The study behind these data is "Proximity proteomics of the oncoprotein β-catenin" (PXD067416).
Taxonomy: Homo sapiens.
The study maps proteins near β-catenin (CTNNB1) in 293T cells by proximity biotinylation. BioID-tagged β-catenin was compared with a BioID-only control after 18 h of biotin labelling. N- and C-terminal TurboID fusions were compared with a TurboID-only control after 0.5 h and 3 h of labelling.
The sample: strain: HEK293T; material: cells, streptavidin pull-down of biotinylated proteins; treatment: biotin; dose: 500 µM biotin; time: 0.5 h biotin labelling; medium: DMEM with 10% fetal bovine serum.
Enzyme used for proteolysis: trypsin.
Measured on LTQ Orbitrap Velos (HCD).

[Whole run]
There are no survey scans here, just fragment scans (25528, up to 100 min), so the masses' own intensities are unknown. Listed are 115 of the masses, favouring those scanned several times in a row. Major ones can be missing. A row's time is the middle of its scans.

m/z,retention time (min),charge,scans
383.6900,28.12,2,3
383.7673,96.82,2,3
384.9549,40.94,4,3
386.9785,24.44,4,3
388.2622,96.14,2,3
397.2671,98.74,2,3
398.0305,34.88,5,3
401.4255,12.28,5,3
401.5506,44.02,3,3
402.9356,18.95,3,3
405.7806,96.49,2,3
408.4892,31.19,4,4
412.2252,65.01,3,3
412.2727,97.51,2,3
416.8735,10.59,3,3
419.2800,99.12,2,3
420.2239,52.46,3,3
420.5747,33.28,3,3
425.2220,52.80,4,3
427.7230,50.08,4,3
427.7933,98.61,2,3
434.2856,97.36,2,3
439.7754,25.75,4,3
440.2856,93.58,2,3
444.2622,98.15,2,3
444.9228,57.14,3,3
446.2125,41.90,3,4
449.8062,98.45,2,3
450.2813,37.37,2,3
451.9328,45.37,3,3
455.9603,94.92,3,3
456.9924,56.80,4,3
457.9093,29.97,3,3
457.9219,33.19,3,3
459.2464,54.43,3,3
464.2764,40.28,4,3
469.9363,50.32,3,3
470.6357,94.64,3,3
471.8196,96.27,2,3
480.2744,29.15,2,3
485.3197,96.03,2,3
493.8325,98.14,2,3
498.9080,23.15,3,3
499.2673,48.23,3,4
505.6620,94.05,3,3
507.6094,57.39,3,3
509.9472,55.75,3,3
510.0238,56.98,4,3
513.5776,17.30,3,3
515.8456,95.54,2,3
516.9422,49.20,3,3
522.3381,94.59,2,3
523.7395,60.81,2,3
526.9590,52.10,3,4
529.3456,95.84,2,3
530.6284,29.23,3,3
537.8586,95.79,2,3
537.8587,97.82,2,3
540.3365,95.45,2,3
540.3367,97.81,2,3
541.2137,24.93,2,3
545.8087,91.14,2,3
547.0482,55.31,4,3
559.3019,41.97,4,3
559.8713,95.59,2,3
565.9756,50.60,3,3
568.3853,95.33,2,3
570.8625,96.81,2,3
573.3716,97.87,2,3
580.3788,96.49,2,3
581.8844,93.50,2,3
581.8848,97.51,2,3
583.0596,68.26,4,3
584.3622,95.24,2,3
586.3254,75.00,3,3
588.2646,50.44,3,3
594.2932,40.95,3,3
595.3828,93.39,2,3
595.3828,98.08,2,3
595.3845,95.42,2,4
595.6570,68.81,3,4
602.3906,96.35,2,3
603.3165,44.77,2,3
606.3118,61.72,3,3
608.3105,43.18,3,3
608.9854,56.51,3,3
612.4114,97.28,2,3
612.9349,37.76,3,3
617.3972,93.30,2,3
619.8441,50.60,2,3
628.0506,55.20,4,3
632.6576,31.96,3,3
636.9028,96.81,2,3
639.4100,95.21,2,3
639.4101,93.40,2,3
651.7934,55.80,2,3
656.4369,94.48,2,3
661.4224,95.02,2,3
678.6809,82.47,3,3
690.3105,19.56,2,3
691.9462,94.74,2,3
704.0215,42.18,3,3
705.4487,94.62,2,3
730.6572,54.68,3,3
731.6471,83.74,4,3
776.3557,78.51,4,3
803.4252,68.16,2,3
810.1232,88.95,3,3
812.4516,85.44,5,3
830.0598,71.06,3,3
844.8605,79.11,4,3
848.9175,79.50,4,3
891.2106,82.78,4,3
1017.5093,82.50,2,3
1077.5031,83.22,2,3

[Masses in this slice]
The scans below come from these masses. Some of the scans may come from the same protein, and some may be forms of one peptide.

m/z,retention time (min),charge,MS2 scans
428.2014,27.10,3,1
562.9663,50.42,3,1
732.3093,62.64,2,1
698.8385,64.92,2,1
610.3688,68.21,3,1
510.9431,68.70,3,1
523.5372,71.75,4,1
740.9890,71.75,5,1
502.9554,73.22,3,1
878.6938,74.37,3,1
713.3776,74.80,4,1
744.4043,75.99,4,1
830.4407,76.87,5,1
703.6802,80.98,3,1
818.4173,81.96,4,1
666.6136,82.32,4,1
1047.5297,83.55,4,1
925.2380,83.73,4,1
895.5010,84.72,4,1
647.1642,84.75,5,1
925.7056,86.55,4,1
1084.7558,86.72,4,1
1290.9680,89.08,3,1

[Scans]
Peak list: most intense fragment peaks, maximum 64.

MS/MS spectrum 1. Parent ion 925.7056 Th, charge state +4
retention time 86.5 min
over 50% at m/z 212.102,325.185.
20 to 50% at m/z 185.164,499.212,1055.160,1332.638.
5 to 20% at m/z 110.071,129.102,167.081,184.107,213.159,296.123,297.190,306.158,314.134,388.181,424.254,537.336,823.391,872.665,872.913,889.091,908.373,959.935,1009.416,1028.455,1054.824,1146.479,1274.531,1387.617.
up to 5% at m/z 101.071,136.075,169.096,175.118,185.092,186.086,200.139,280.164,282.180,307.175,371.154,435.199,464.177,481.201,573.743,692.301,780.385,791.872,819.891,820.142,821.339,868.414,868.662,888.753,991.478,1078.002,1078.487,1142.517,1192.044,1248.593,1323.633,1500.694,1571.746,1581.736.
Annotation:
y1	175.118
y2	306.158
y3	435.199
y5	692.301
y6	821.339
y7	908.373
y8	1009.416
y9	1146.479
y9^2	573.743
y10	1274.531
y11	1387.617
y12	1500.694
y13	1571.746
y16^2	959.935
y17^2	1028.455
y18^2	1078.002
y19^2	1142.517
y20^2	1192.044
y21^2	1248.593
y23^2	1332.638
y23^3	888.753
y28^2	1581.736
y28^3	1054.824
b2	213.159
b4	424.254
b5	537.336
y23-H2O^2	1323.633
a2	185.164
internal-PAL	282.180
internal-PSE-H2O	296.123
internal-PSE	314.134
internal-IPN	325.185
internal-PSEG	371.154
internal-PSEGQ	499.212
Imm-Q	101.071
Imm-H	110.071
y23^3 iso1	889.091
y28^3 iso1	1055.160
y18^2 iso1	1078.487
Top candidate: VIPNLPSEGQPALVEVHSMEALLQHTSEQEEMR at M+1
Match confidence: 90%

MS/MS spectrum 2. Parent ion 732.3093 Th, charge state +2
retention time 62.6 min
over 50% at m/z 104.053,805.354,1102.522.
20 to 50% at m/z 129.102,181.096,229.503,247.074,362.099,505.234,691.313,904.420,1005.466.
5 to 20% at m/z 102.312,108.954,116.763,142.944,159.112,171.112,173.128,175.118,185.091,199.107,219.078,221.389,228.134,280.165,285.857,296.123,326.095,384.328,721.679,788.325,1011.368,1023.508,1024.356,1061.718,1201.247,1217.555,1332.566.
Annotation:
y1	175.118
y4	505.234
y5	691.313
y6	805.354
y7	904.420
y8	1005.466
y9	1102.522
y10	1217.555
y11	1332.566
b2	247.074
b3	362.099
y6-NH3	788.325
a2	219.078
internal-PT-CO	171.112
internal-PT-H2O	181.096
internal-PT	199.107
Imm-M	104.053
Top candidate: MDDPTVNWSNER
Match confidence: 90%

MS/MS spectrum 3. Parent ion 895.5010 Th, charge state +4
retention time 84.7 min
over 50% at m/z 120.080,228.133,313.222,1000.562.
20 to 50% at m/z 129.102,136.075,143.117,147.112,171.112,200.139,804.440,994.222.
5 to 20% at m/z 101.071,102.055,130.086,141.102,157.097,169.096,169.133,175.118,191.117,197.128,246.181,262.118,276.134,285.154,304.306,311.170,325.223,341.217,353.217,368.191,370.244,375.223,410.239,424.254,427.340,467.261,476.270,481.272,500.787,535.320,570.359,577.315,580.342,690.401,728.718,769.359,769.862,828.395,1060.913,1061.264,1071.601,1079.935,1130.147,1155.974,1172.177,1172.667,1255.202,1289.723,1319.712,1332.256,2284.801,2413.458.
Annotation:
y1	147.112
y2	246.181
y3	375.223
y4	476.270
y5	577.315
y6	690.401
y7	804.440
y9	1000.562
y9^2	500.787
y10	1071.601
y12	1319.712
y28^3	994.222
y31^3	1079.935
b2	171.112
b3	228.133
b4	341.217
b23^2	1130.147
b26^2	1289.723
y1-H2O	129.102
y1-NH3	130.086
b6-H2O	481.272
b7-H2O	580.342
a2	143.117
a3	200.139
a4	313.222
internal-AP-CO	141.102
internal-VG	157.097
internal-AP	169.096
internal-VP-CO	169.133
internal-VP	197.128
internal-GGIG	285.154
internal-PVN	311.170
internal-VPVG	353.217
internal-PVNI	424.254
Imm-E	102.055
Imm-F	120.080
Top candidate: IGGIGTVPVGRVETGILRPGMVVTFAPVNITTEVK at M+1
Match confidence: 40%

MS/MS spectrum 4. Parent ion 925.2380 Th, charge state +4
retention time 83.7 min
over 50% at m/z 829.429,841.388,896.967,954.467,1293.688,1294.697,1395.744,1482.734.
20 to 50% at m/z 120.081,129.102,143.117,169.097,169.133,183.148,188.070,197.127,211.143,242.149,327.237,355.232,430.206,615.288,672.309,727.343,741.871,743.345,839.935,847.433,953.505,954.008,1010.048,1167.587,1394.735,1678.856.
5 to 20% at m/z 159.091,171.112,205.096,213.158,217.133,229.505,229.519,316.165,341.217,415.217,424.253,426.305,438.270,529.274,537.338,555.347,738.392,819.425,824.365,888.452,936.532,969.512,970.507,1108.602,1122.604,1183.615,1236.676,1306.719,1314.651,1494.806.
Annotation:
y8	727.343
y9	841.388
y10	954.467
y12	1167.587
y13	1314.651
y15	1482.734
y15^2	741.871
y17	1678.856
y17^2	839.935
b8	936.532
b10	1122.604
b12	1306.719
b16^2	847.433
b17^2	896.967
b18^2	953.505
b19^2	1010.048
y9-NH3	824.365
b17-NH3^2	888.452
a2	129.102
internal-LAG	242.149
internal-PAF	316.165
internal-PAFN	430.206
internal-PAFNV	529.274
Imm-F	120.081
b18^2 iso1	954.008
Top candidate: GVPLYRHIADLAGNSEVILPVPAFNVINGGSHAGNK at M+1
Match confidence: 85%

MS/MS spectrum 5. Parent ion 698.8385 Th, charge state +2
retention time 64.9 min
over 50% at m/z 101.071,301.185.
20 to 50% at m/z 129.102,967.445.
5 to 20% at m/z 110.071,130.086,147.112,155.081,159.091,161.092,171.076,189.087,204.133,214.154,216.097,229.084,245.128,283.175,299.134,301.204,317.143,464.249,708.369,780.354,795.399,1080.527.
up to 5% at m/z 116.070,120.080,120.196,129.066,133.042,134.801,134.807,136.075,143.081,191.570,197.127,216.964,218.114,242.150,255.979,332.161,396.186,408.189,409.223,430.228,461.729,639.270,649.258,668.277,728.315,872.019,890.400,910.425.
Annotation:
y1	147.112
y2	204.133
y3	301.185
y4	464.249
y6	708.369
y7	795.399
y8	910.425
y9	967.445
y10	1080.527
b2	189.087
b3	317.143
b4	430.228
y1-H2O	129.102
y1-NH3	130.086
y3-H2O	283.175
b2-H2O	171.076
b3-H2O	299.134
a2	161.092
internal-PG	155.081
internal-QL-CO	214.154
internal-SQ	216.097
internal-QL	242.150
internal-PF	245.128
internal-SPF	332.161
internal-PFY	408.189
Imm-Q	101.071
Imm-F	120.080
Imm-Y	136.075
Top candidate: TSQLGDSPFYPGK
Match confidence: 99%

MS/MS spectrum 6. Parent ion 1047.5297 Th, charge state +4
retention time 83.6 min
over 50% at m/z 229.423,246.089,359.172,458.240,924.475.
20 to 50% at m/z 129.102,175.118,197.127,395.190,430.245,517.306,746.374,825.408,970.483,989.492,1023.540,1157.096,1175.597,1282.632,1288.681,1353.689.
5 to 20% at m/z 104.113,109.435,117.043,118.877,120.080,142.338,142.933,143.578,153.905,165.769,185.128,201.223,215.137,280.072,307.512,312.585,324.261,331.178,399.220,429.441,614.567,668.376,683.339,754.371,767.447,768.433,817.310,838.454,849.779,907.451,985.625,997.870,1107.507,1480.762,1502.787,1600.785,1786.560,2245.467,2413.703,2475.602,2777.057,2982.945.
Annotation:
y1	175.118
y5	517.306
y7	746.374
y9	989.492
y11	1175.597
y12	1288.681
y14	1502.787
y22^2	1157.096
b2	246.089
b3	359.172
b4	458.240
b6	668.376
b7	767.447
b12	1282.632
b14	1480.762
a3	331.178
a4	430.245
internal-LA	185.128
internal-VP	197.127
internal-PPAE	395.190
Top candidate: MNIVPIVNTNDAVVPPAEPNSDLQGVN(deam)VISVKDNDSLAAR
Match confidence: 60%
Competing matches: MNIVPIVNTNDAVVPPAEPNSDLQGVNVISVKDNDSLAAR at M+1 10%; MNIVPIVNTNDAVVPPAEPN(deam)SDLQGVNVISVKDNDSLAAR 10%; MNIVPIVNTNDAVVPPAEPNSDLQ(deam)GVNVISVKDNDSLAAR 5%

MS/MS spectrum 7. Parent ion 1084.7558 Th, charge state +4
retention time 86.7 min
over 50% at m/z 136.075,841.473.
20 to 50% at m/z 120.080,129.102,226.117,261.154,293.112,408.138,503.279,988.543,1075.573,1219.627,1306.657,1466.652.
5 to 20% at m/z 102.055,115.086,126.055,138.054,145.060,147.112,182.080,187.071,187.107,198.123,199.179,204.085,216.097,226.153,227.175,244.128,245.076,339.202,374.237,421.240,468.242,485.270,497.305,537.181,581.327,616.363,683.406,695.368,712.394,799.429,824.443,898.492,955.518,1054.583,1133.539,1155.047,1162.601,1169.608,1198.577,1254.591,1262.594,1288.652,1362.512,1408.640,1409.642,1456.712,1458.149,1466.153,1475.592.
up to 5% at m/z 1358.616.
Annotation:
y1	147.112
y2	261.154
y3	374.237
y4	503.279
y5	616.363
y7	841.473
y7^2	421.240
y8	988.543
y9	1075.573
y10	1162.601
y11	1219.627
y12	1306.657
b2	216.097
b7	712.394
b8	799.429
b9	898.492
b10	955.518
b11	1054.583
b12	1169.608
b15	1456.712
b21^2	1133.539
b23^2	1262.594
b25^2	1408.640
b26^2	1466.153
y1-H2O	129.102
y2-NH3	244.128
y4-H2O	485.270
y7-NH3	824.443
y12-H2O	1288.652
b7-NH3	695.368
internal-SG	145.060
internal-DA	187.071
internal-SV	187.107
internal-PQ-CO	198.123
internal-PQ	226.117
internal-PK	226.153
internal-DE	245.076
internal-EY	293.112
internal-PQI	339.202
internal-YDE	408.138
internal-PQIE	468.242
internal-PKGTI	497.305
internal-YDEE	537.181
internal-PQIEI	581.327
Imm-E	102.055
Imm-F	120.080
Imm-Y	136.075
b26^2 iso1	1466.652
Top candidate: TNPKGTISVGVDATDLFDRYDEEYEDVSGSSFPQIEINK
Match confidence: 90%

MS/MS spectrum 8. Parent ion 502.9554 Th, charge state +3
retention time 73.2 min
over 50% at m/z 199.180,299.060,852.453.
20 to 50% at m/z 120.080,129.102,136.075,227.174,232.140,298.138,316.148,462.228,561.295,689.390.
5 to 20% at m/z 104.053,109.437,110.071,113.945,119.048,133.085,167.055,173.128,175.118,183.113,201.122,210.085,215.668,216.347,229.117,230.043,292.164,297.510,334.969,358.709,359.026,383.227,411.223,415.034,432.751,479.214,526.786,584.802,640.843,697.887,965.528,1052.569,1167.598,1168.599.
Annotation:
y1	175.118
y2	232.140
y4	462.228
y5	561.295
y6	689.390
y7	852.453
y8	965.528
y9	1052.569
y9^2	526.786
y10	1167.598
y11^2	640.843
b2	227.174
a2	199.180
internal-SI-CO	173.128
internal-SI-H2O	183.113
internal-SI	201.122
internal-ID	229.117
internal-YK	292.164
internal-IDS-H2O	298.138
internal-IDS	316.148
internal-DSIY	479.214
Imm-Y	136.075
y10 iso1	1168.599
Top candidate: ILIDSIYKVTEGR
Match confidence: 99%

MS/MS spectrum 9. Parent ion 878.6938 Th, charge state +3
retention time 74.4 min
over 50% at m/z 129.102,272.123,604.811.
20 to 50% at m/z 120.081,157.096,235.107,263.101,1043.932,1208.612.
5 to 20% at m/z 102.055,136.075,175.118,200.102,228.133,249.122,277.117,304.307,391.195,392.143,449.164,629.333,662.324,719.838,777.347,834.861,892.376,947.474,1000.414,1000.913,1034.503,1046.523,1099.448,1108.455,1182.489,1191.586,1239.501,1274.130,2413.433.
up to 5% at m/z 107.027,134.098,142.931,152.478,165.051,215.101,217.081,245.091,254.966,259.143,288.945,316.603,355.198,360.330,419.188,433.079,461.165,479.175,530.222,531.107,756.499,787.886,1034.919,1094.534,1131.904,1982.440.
Annotation:
y1	175.118
y10	1208.612
y10^2	604.811
y11^2	662.324
y12^2	719.838
y13^2	777.347
y14^2	834.861
y15^2	892.376
y17^2	1000.414
y18^2	1043.932
y19^2	1108.455
y21^2	1239.501
b2	157.096
b3	272.123
b4	419.188
y8-NH3	947.474
y9-NH3	1094.534
y10-NH3	1191.586
y18-H2O^2	1034.919
y19-H2O^2	1099.448
b5-H2O	530.222
a2	129.102
a4	391.195
internal-VD	215.101
internal-ES	217.081
internal-DF-CO	235.107
internal-FE-CO	249.122
internal-DF	263.101
internal-FE	277.117
internal-DFE	392.143
internal-DFES	479.175
Imm-E	102.055
Imm-F	120.081
y17^2 iso1	1000.913
Top candidate: GVDFESSEDDDDDPFMNTSSLRR
Match confidence: 90%

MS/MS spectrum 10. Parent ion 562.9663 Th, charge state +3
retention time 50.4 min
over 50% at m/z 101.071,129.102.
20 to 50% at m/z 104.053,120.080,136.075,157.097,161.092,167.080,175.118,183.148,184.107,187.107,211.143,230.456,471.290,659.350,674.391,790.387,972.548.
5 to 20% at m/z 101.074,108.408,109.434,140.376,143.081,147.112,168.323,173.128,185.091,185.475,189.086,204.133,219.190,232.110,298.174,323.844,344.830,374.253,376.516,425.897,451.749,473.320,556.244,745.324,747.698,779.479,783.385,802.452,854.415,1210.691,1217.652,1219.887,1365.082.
Annotation:
y1	175.118
y3	374.253
y4	473.320
y6	674.391
y7	802.452
y9	972.548
y12	1217.652
a1	101.071
a2	232.110
internal-PLS	298.174
Imm-M	104.053
Top candidate: QMPLSSAGLQNSVAKR
Match confidence: 90%

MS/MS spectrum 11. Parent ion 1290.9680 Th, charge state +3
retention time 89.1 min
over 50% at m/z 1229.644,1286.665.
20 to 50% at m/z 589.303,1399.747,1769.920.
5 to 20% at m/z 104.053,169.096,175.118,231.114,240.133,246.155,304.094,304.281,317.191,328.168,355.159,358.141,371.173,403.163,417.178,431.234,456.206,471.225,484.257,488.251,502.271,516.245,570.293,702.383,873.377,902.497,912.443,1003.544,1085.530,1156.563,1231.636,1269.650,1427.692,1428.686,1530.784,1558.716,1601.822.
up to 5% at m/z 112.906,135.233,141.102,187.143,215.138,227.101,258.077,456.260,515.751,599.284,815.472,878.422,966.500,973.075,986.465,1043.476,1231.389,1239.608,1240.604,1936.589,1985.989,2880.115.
Annotation:
y1	175.118
y2	246.155
y3	317.191
y4	431.234
y5	502.271
y6	589.303
y7	702.383
y8	815.472
y9	902.497
y10	1003.544
y12	1229.644
y13	1286.665
y14	1399.747
y15	1530.784
y16	1601.822
y18	1769.920
y20	1985.989
b2	231.114
b4	403.163
b5	516.245
b8	873.377
b9	986.465
b10	1085.530
b13	1427.692
b14	1558.716
y13-NH3	1269.650
a5	488.251
internal-PA-CO	141.102
internal-PA	169.096
internal-LT-CO	187.143
internal-LT	215.138
internal-PE	227.101
internal-PAA	240.133
internal-MGD	304.094
internal-DPAA	355.159
internal-PME	358.141
internal-PAAM	371.173
internal-MGDI	417.178
internal-IPME	471.225
internal-PAAML	484.257
internal-PMELV	570.293
Imm-M	104.053
b13 iso1	1428.686
Top candidate: VMGDIPMELVNEVMLTITDPAAMLGPETSLLSANAAR
Match confidence: 90%

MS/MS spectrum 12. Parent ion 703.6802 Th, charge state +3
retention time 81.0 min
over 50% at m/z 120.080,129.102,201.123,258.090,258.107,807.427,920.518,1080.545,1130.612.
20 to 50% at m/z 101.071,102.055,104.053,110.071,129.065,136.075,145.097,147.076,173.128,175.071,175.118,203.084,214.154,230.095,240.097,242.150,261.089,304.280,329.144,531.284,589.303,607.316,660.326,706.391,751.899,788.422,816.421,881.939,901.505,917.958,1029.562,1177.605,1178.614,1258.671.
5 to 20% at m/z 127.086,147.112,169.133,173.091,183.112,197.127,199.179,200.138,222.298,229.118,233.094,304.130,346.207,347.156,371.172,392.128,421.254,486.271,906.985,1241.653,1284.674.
Annotation:
y1	175.118
y4	531.284
y5	660.326
y6	788.422
y7	901.505
y8	1029.562
y9	1130.612
y10	1258.671
y12^2	751.899
y13^2	816.421
y14^2	881.939
b2	175.071
b4	347.156
y10-NH3	1241.653
b3-H2O	258.107
b4-H2O	329.144
a2	147.076
internal-TAM	304.130
internal-MEM	392.128
Imm-Q	101.071
Imm-E	102.055
Imm-M	104.053
Top candidate: SSTAMEMLQTQLKELNER
Match confidence: 99%

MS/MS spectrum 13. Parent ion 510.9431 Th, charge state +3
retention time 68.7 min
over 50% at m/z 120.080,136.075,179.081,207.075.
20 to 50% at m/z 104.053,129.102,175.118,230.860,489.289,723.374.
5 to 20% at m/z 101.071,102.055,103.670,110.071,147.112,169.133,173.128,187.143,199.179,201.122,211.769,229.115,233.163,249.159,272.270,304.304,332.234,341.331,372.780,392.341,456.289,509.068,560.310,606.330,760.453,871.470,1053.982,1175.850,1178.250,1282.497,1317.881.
Annotation: no assignments
Top candidate: not identified

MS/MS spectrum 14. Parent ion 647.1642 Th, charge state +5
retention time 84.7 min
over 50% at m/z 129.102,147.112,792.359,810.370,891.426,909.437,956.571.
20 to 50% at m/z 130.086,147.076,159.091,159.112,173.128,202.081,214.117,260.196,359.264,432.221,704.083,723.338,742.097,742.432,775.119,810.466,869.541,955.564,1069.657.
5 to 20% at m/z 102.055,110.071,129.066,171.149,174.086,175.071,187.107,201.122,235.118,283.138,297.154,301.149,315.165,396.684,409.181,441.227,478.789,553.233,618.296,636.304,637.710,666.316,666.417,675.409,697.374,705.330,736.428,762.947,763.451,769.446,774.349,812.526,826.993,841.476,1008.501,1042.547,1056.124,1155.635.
Annotation:
y1	147.112
y2	260.196
y3	359.264
y7	812.526
y8	869.541
y9	956.571
y9^2	478.789
y10	1069.657
y14^2	762.947
y15^2	826.993
y18^2	955.564
y20^3	704.083
y21^3	742.097
y22^3	775.119
b2	175.071
b4	409.181
b6	553.233
b7	666.316
b8	723.338
b9	810.370
b10	909.437
b11	1008.501
y1-H2O	129.102
y1-NH3	130.086
b9-H2O	792.359
b9-H2O^2	396.684
b10-H2O	891.426
a2	147.076
internal-SV-CO	159.112
internal-SL-CO	173.128
internal-NS-CO	174.086
internal-SV	187.107
internal-SL	201.122
internal-NS	202.081
internal-VN	214.117
internal-PH	235.118
internal-VNS-H2O	283.138
internal-NSL-H2O	297.154
internal-VNS	301.149
internal-NSL	315.165
internal-PKIDVL	666.417
Imm-H	110.071
y21^3 iso1	742.432
y14^2 iso1	763.451
Top candidate: SSPHGSLGSVVNSLSGLKLDNILSGPKIDVLK
Match confidence: 99%

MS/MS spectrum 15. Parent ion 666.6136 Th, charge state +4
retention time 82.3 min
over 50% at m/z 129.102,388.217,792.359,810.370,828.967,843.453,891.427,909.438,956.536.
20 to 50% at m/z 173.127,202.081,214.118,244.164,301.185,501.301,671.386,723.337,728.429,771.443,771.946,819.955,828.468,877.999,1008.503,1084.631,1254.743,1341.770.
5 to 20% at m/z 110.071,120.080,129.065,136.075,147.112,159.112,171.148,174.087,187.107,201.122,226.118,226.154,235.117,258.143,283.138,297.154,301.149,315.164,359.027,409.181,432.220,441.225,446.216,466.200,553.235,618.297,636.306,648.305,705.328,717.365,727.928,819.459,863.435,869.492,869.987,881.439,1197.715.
Relative to scan 14, this peptide measures about 568.36 Da lighter. Shared peaks include that scan's b4, b6, b8, b9, b10, b11 and y1. Shifted by that mass, divided by the ion's charge: scan 14's y7 to 244.164 (y2 here), y8 to 301.185 (y3 here), y9 to 388.217 (y4 here), y10 to 501.301 (y5 here), y18^2 to 671.386 (y13^2 here).
Annotation:
y1	147.112
y2	244.164
y3	301.185
y4	388.217
y5	501.301
y7	728.429
y8	843.453
y9	956.536
y10	1084.631
y11	1197.715
y12	1254.743
y13	1341.770
y13^2	671.386
y14^2	727.928
y15^2	771.443
y16^2	828.468
y17^2	877.999
b4	409.181
b5	466.200
b6	553.235
b8	723.337
b9	810.370
b10	909.438
b11	1008.503
y1-H2O	129.102
y2-H2O	226.154
y16-H2O^2	819.459
y16-NH3^2	819.955
y17-NH3^2	869.492
b7-H2O	648.305
b9-H2O	792.359
b10-H2O	891.427
b10-H2O^2	446.216
a10	881.439
internal-SV-CO	159.112
internal-SL-CO	173.127
internal-NS-CO	174.087
internal-SV	187.107
internal-SL	201.122
internal-NS	202.081
internal-VN	214.118
internal-PH	235.117
internal-GSL	258.143
internal-VNS-H2O	283.138
internal-NSL-H2O	297.154
internal-VNS	301.149
internal-NSL	315.164
Imm-H	110.071
y15^2 iso1	771.946
y16^2 iso1	828.967
y17-NH3^2 iso1	869.987
Top candidate: SSPHGSLGSVVNSLSGLKLDNILSGPK
Match confidence: 99%

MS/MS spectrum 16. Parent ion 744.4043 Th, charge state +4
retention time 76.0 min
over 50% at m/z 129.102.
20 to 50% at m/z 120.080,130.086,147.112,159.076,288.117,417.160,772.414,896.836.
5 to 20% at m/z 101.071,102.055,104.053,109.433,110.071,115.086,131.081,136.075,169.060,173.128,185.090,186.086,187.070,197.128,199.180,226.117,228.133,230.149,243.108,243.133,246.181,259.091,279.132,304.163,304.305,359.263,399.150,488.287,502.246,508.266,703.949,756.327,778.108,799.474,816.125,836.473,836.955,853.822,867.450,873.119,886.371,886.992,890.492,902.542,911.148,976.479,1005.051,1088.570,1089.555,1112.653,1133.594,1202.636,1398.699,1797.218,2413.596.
Annotation:
y1	147.112
y2	246.181
y3	359.263
y14^2	772.414
y15^2	836.473
y16^2	886.992
b2	159.076
b3	288.117
b4	417.160
b9	976.479
b10	1089.555
b11	1202.636
y1-H2O	129.102
y1-NH3	130.086
b4-H2O	399.150
a2	131.081
Imm-E	102.055
Imm-F	120.080
Top candidate: TGEEINFGKLITKPSEGTTLRVEDLVK
Match confidence: 90%

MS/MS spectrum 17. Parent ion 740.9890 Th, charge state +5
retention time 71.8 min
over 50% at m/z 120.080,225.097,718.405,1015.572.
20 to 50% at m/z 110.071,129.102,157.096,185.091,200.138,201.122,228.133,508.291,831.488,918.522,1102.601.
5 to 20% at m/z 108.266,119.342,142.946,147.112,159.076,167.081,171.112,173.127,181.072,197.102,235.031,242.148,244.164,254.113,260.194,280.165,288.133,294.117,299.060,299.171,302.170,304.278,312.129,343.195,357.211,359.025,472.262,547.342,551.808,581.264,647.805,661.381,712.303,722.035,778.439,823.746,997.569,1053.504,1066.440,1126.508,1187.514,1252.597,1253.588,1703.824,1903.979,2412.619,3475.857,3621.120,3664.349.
Annotation:
y1	147.112
y2	260.194
y5	547.342
y6	661.381
y7	718.405
y8	831.488
y9	918.522
y10	1015.572
y10^2	508.291
y11	1102.601
y11^2	551.808
b2	225.097
b3	312.129
y1-H2O	129.102
y10-H2O	997.569
b3-H2O	294.117
a2	197.102
internal-SP-CO	157.096
internal-SA	159.076
internal-SP-H2O	167.081
internal-LG	171.112
internal-SL-CO	173.127
internal-SP	185.091
internal-NL-CO	200.138
internal-SL	201.122
internal-NL	228.133
internal-TLS	302.170
Imm-H	110.071
Imm-F	120.080
Top candidate: SHSLSQHTATSSKKPAFNLSAFGTLSPSLGNSSILK
Match confidence: 90%

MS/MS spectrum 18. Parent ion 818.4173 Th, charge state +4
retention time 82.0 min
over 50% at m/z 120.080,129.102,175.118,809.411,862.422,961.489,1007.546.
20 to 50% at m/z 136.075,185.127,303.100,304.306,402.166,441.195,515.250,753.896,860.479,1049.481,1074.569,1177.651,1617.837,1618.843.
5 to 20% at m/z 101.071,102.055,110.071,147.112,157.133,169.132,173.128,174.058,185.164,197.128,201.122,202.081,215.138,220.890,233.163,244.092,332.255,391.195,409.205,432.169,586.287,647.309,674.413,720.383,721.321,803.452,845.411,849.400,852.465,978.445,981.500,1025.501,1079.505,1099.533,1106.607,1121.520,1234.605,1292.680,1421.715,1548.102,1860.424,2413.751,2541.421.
Annotation:
y1	147.112
y6	674.413
y7	803.452
y8	860.479
y9	1007.546
y10	1106.607
y11	1177.651
y12	1292.680
y13	1421.715
y15	1617.837
b9	862.422
b10	961.489
b11	1074.569
y1-H2O	129.102
internal-STQD	432.169
internal-DPVE	441.195
Imm-Q	101.071
Imm-E	102.055
Imm-F	120.080
y15 iso1	1618.843
Top candidate: KSSTGSISNVLFSTQDPVEDAVFGEATNLKK at M+1
Match confidence: 85%
Competing matches: KSSTGSISNVLFSTQ(deam)DPVEDAVFGEATNLKK 5%
Deamidation and a 13C precursor both add about 1 Da.

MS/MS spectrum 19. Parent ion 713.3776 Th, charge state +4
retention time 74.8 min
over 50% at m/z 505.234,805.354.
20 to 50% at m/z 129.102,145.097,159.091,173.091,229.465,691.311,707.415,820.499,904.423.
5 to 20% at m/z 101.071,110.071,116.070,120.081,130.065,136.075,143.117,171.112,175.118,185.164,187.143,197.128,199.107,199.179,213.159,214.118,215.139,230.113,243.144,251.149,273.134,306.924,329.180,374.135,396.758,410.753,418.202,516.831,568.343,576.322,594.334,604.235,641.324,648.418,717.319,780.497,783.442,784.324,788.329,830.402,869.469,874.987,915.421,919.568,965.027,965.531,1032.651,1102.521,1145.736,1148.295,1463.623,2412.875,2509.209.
Against scan 2, this peptide measures about 1386.88 Da heavier. The peaks in common include that scan's y1, y4, y5, y6, y7 and y9.
Annotation:
y1	175.118
y3	418.202
y4	505.234
y5	691.311
y6	805.354
y7	904.423
y9	1102.521
y12	1463.623
b2	173.091
b3	230.113
b4	329.180
b6	594.334
b7	707.415
b8	820.499
b8^2	410.753
b9	919.568
b10	1032.651
b10^2	516.831
b11	1145.736
b16^2	874.987
y6-NH3	788.329
b6-H2O	576.322
b18-H2O^2	965.027
b18-NH3^2	965.531
a2	145.097
internal-PT-CO	171.112
internal-IV-CO	185.164
internal-PT	199.107
internal-IV	213.159
internal-VN	214.118
internal-NK	243.144
internal-HL	251.149
Imm-H	110.071
Imm-W	159.091
Top candidate: TAGVKHLIVLINKMDDPTVNWSNER
Match confidence: 99%

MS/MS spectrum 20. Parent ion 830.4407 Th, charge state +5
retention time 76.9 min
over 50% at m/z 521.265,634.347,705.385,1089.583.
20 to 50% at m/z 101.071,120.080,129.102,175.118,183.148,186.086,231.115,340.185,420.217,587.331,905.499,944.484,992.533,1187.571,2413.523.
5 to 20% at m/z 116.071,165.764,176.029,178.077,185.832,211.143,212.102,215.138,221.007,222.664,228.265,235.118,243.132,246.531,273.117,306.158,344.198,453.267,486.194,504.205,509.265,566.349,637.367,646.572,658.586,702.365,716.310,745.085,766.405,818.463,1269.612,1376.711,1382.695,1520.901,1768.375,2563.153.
Annotation:
y1	175.118
y4	420.217
y5	521.265
y6	634.347
y7	705.385
y8	818.463
y9	905.499
y10	992.533
y11	1089.583
b2	186.086
b3	273.117
b5-NH3	504.205
b12-NH3	1269.612
b13-NH3	1382.695
a1	101.071
internal-IP-CO	183.148
internal-IP	211.143
internal-PN	212.102
internal-TI	215.138
internal-PH	235.118
internal-IE	243.132
internal-PIE	340.185
internal-IPIE	453.267
internal-PSPNI	509.265
internal-PIELI	566.349
Imm-F	120.080
Top candidate: QGSFTIEKPSPNIPIELIPHINKQTSSTPSSLALTSASR at M+1
Match confidence: 90%

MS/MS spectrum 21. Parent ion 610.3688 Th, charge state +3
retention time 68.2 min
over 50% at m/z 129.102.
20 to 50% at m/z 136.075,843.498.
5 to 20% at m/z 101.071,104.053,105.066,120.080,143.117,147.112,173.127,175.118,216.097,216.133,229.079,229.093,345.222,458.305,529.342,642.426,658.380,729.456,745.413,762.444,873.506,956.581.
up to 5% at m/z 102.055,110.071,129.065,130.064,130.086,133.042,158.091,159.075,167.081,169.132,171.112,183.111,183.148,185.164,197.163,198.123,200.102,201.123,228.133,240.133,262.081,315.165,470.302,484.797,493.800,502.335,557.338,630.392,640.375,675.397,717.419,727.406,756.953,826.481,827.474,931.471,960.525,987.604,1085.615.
Annotation:
y1	175.118
y3	345.222
y4	458.305
y5	529.342
y6	642.426
y7	729.456
y8	843.498
y9	956.581
b4	470.302
b5	557.338
b6	658.380
b7	745.413
b8	873.506
b9^2	493.800
y1-NH3	158.091
b6-H2O	640.375
b7-H2O	727.406
b9-H2O^2	484.797
b15-H2O^2	762.444
a6	630.392
a7	717.419
internal-LNS	315.165
Top candidate: RLSLSTSKLNSLAIGLR
Match confidence: 99%

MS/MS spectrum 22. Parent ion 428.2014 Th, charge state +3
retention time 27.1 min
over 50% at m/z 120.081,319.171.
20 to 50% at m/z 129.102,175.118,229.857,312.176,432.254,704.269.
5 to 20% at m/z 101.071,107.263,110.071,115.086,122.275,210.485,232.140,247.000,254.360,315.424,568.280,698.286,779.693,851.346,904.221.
Annotation:
y1	175.118
y2	232.140
y3	319.171
y4	432.254
b6	704.269
b7	851.346
Imm-F	120.081
Top candidate: KEEDSDFISGR
Match confidence: 99%

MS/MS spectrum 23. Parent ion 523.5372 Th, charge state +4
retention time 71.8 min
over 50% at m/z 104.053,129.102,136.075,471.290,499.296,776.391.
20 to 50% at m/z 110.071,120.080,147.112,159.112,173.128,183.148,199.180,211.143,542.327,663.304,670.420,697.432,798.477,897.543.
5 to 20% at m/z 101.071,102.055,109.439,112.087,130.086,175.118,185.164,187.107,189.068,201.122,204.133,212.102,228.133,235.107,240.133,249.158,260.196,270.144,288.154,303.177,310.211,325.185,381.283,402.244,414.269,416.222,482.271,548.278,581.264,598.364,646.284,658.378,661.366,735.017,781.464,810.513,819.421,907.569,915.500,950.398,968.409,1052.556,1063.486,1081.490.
Annotation:
y1	147.112
y2	260.196
y4	471.290
y5	542.327
y6	670.420
y7	798.477
y8	897.543
y12^2	658.378
b5	661.366
b6	776.391
b9	1081.490
y1-H2O	129.102
y1-NH3	130.086
b3-NH3	416.222
b9-H2O	1063.486
a2	249.158
internal-SSI-H2O	270.144
internal-SSI	288.154
internal-PNL	325.185
internal-YRLD	548.278
Imm-Q	101.071
Imm-M	104.053
Imm-R-NH3	112.087
Imm-Y	136.075
Top candidate: LYRLDDMSSIVQKAPNLK
Match confidence: 99%
Likely co-fragmented peptide: MGITPLRNYHPIVVPGLGR [z=4] - y1 175.118, b2 189.068, y4 402.244, y5 499.296, y6 598.364, y7 697.432, y8 810.513, y9 907.569

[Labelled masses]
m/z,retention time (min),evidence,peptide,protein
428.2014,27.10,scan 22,KEEDSDFISGR,SPEN
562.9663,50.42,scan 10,QMPLSSAGLQNSVAKR,MAP7D3
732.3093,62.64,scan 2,MDDPTVNWSNER,GSPT1
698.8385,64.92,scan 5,TSQLGDSPFYPGK,NUP153
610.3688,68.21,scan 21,RLSLSTSKLNSLAIGLR,ALDH18A1
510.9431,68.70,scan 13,no label,-
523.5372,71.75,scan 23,LYRLDDMSSIVQKAPNLK,NXF1
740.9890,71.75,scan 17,SHSLSQHTATSSKKPAFNLSAFGTLSPSLGNSSILK,NUP153
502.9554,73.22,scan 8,ILIDSIYKVTEGR,PLCH1
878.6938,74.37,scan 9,GVDFESSEDDDDDPFMNTSSLRR,MRE11
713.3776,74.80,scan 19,TAGVKHLIVLINKMDDPTVNWSNER,GSPT1
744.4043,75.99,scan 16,TGEEINFGKLITKPSEGTTLRVEDLVK,MRE11
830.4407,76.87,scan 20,QGSFTIEKPSPNIPIELIPHINKQTSSTPSSLALTSASR at M+1,-
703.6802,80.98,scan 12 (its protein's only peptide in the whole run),SSTAMEMLQTQLKELNER,CENPF (rests on one peptide)
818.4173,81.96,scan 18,KSSTGSISNVLFSTQDPVEDAVFGEATNLKK at M+1,DENND4C
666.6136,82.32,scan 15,SSPHGSLGSVVNSLSGLKLDNILSGPK,DENND4C
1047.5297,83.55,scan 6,MNIVPIVNTNDAVVPPAEPNSDLQGVN(deam)VISVKDNDSLAAR (modification uncertain),ALDH18A1
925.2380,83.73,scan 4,GVPLYRHIADLAGNSEVILPVPAFNVINGGSHAGNK at M+1,ENO1
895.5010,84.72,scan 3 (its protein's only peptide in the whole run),IGGIGTVPVGRVETGILRPGMVVTFAPVNITTEVK at M+1 (only a guess),"EEF1A2, if the peptide is right (rests on one peptide)"
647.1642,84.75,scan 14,SSPHGSLGSVVNSLSGLKLDNILSGPKIDVLK,DENND4C
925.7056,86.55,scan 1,VIPNLPSEGQPALVEVHSMEALLQHTSEQEEMR at M+1,SEC16A
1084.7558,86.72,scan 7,TNPKGTISVGVDATDLFDRYDEEYEDVSGSSFPQIEINK,DNAJC11
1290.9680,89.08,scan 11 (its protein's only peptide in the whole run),VMGDIPMELVNEVMLTITDPAAMLGPETSLLSANAAR,KAT2A (rests on one peptide)

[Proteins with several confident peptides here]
- Scans 2 and 19: 2 peptides of Eukaryotic peptide chain release factor GTP-binding subunit ERF3A (GSPT1, P15170). These scans cover residues 209-233 of its 499 residues.
- Scans 5 and 17: 2 peptides of Nuclear pore complex protein Nup153 (NUP153, P49790). These scans cover residues 215-263 of its 1475 residues.
- Scans 6 and 21: 2 peptides of Delta-1-pyrroline-5-carboxylate synthase (ALDH18A1, P54886). These scans cover residues 213-252 and 425-441 of its 795 residues.
- Scans 9 and 16: 2 peptides of Double-strand break repair protein MRE11 (MRE11, P49959). These scans cover residues 408-434 and 683-705 of its 708 residues.
- Scans 14, 15 and 18: 3 peptides of DENN domain-containing protein 4C (DENND4C, Q5VZ89). These scans cover residues 998-1028 and 1332-1363 of its 1909 residues.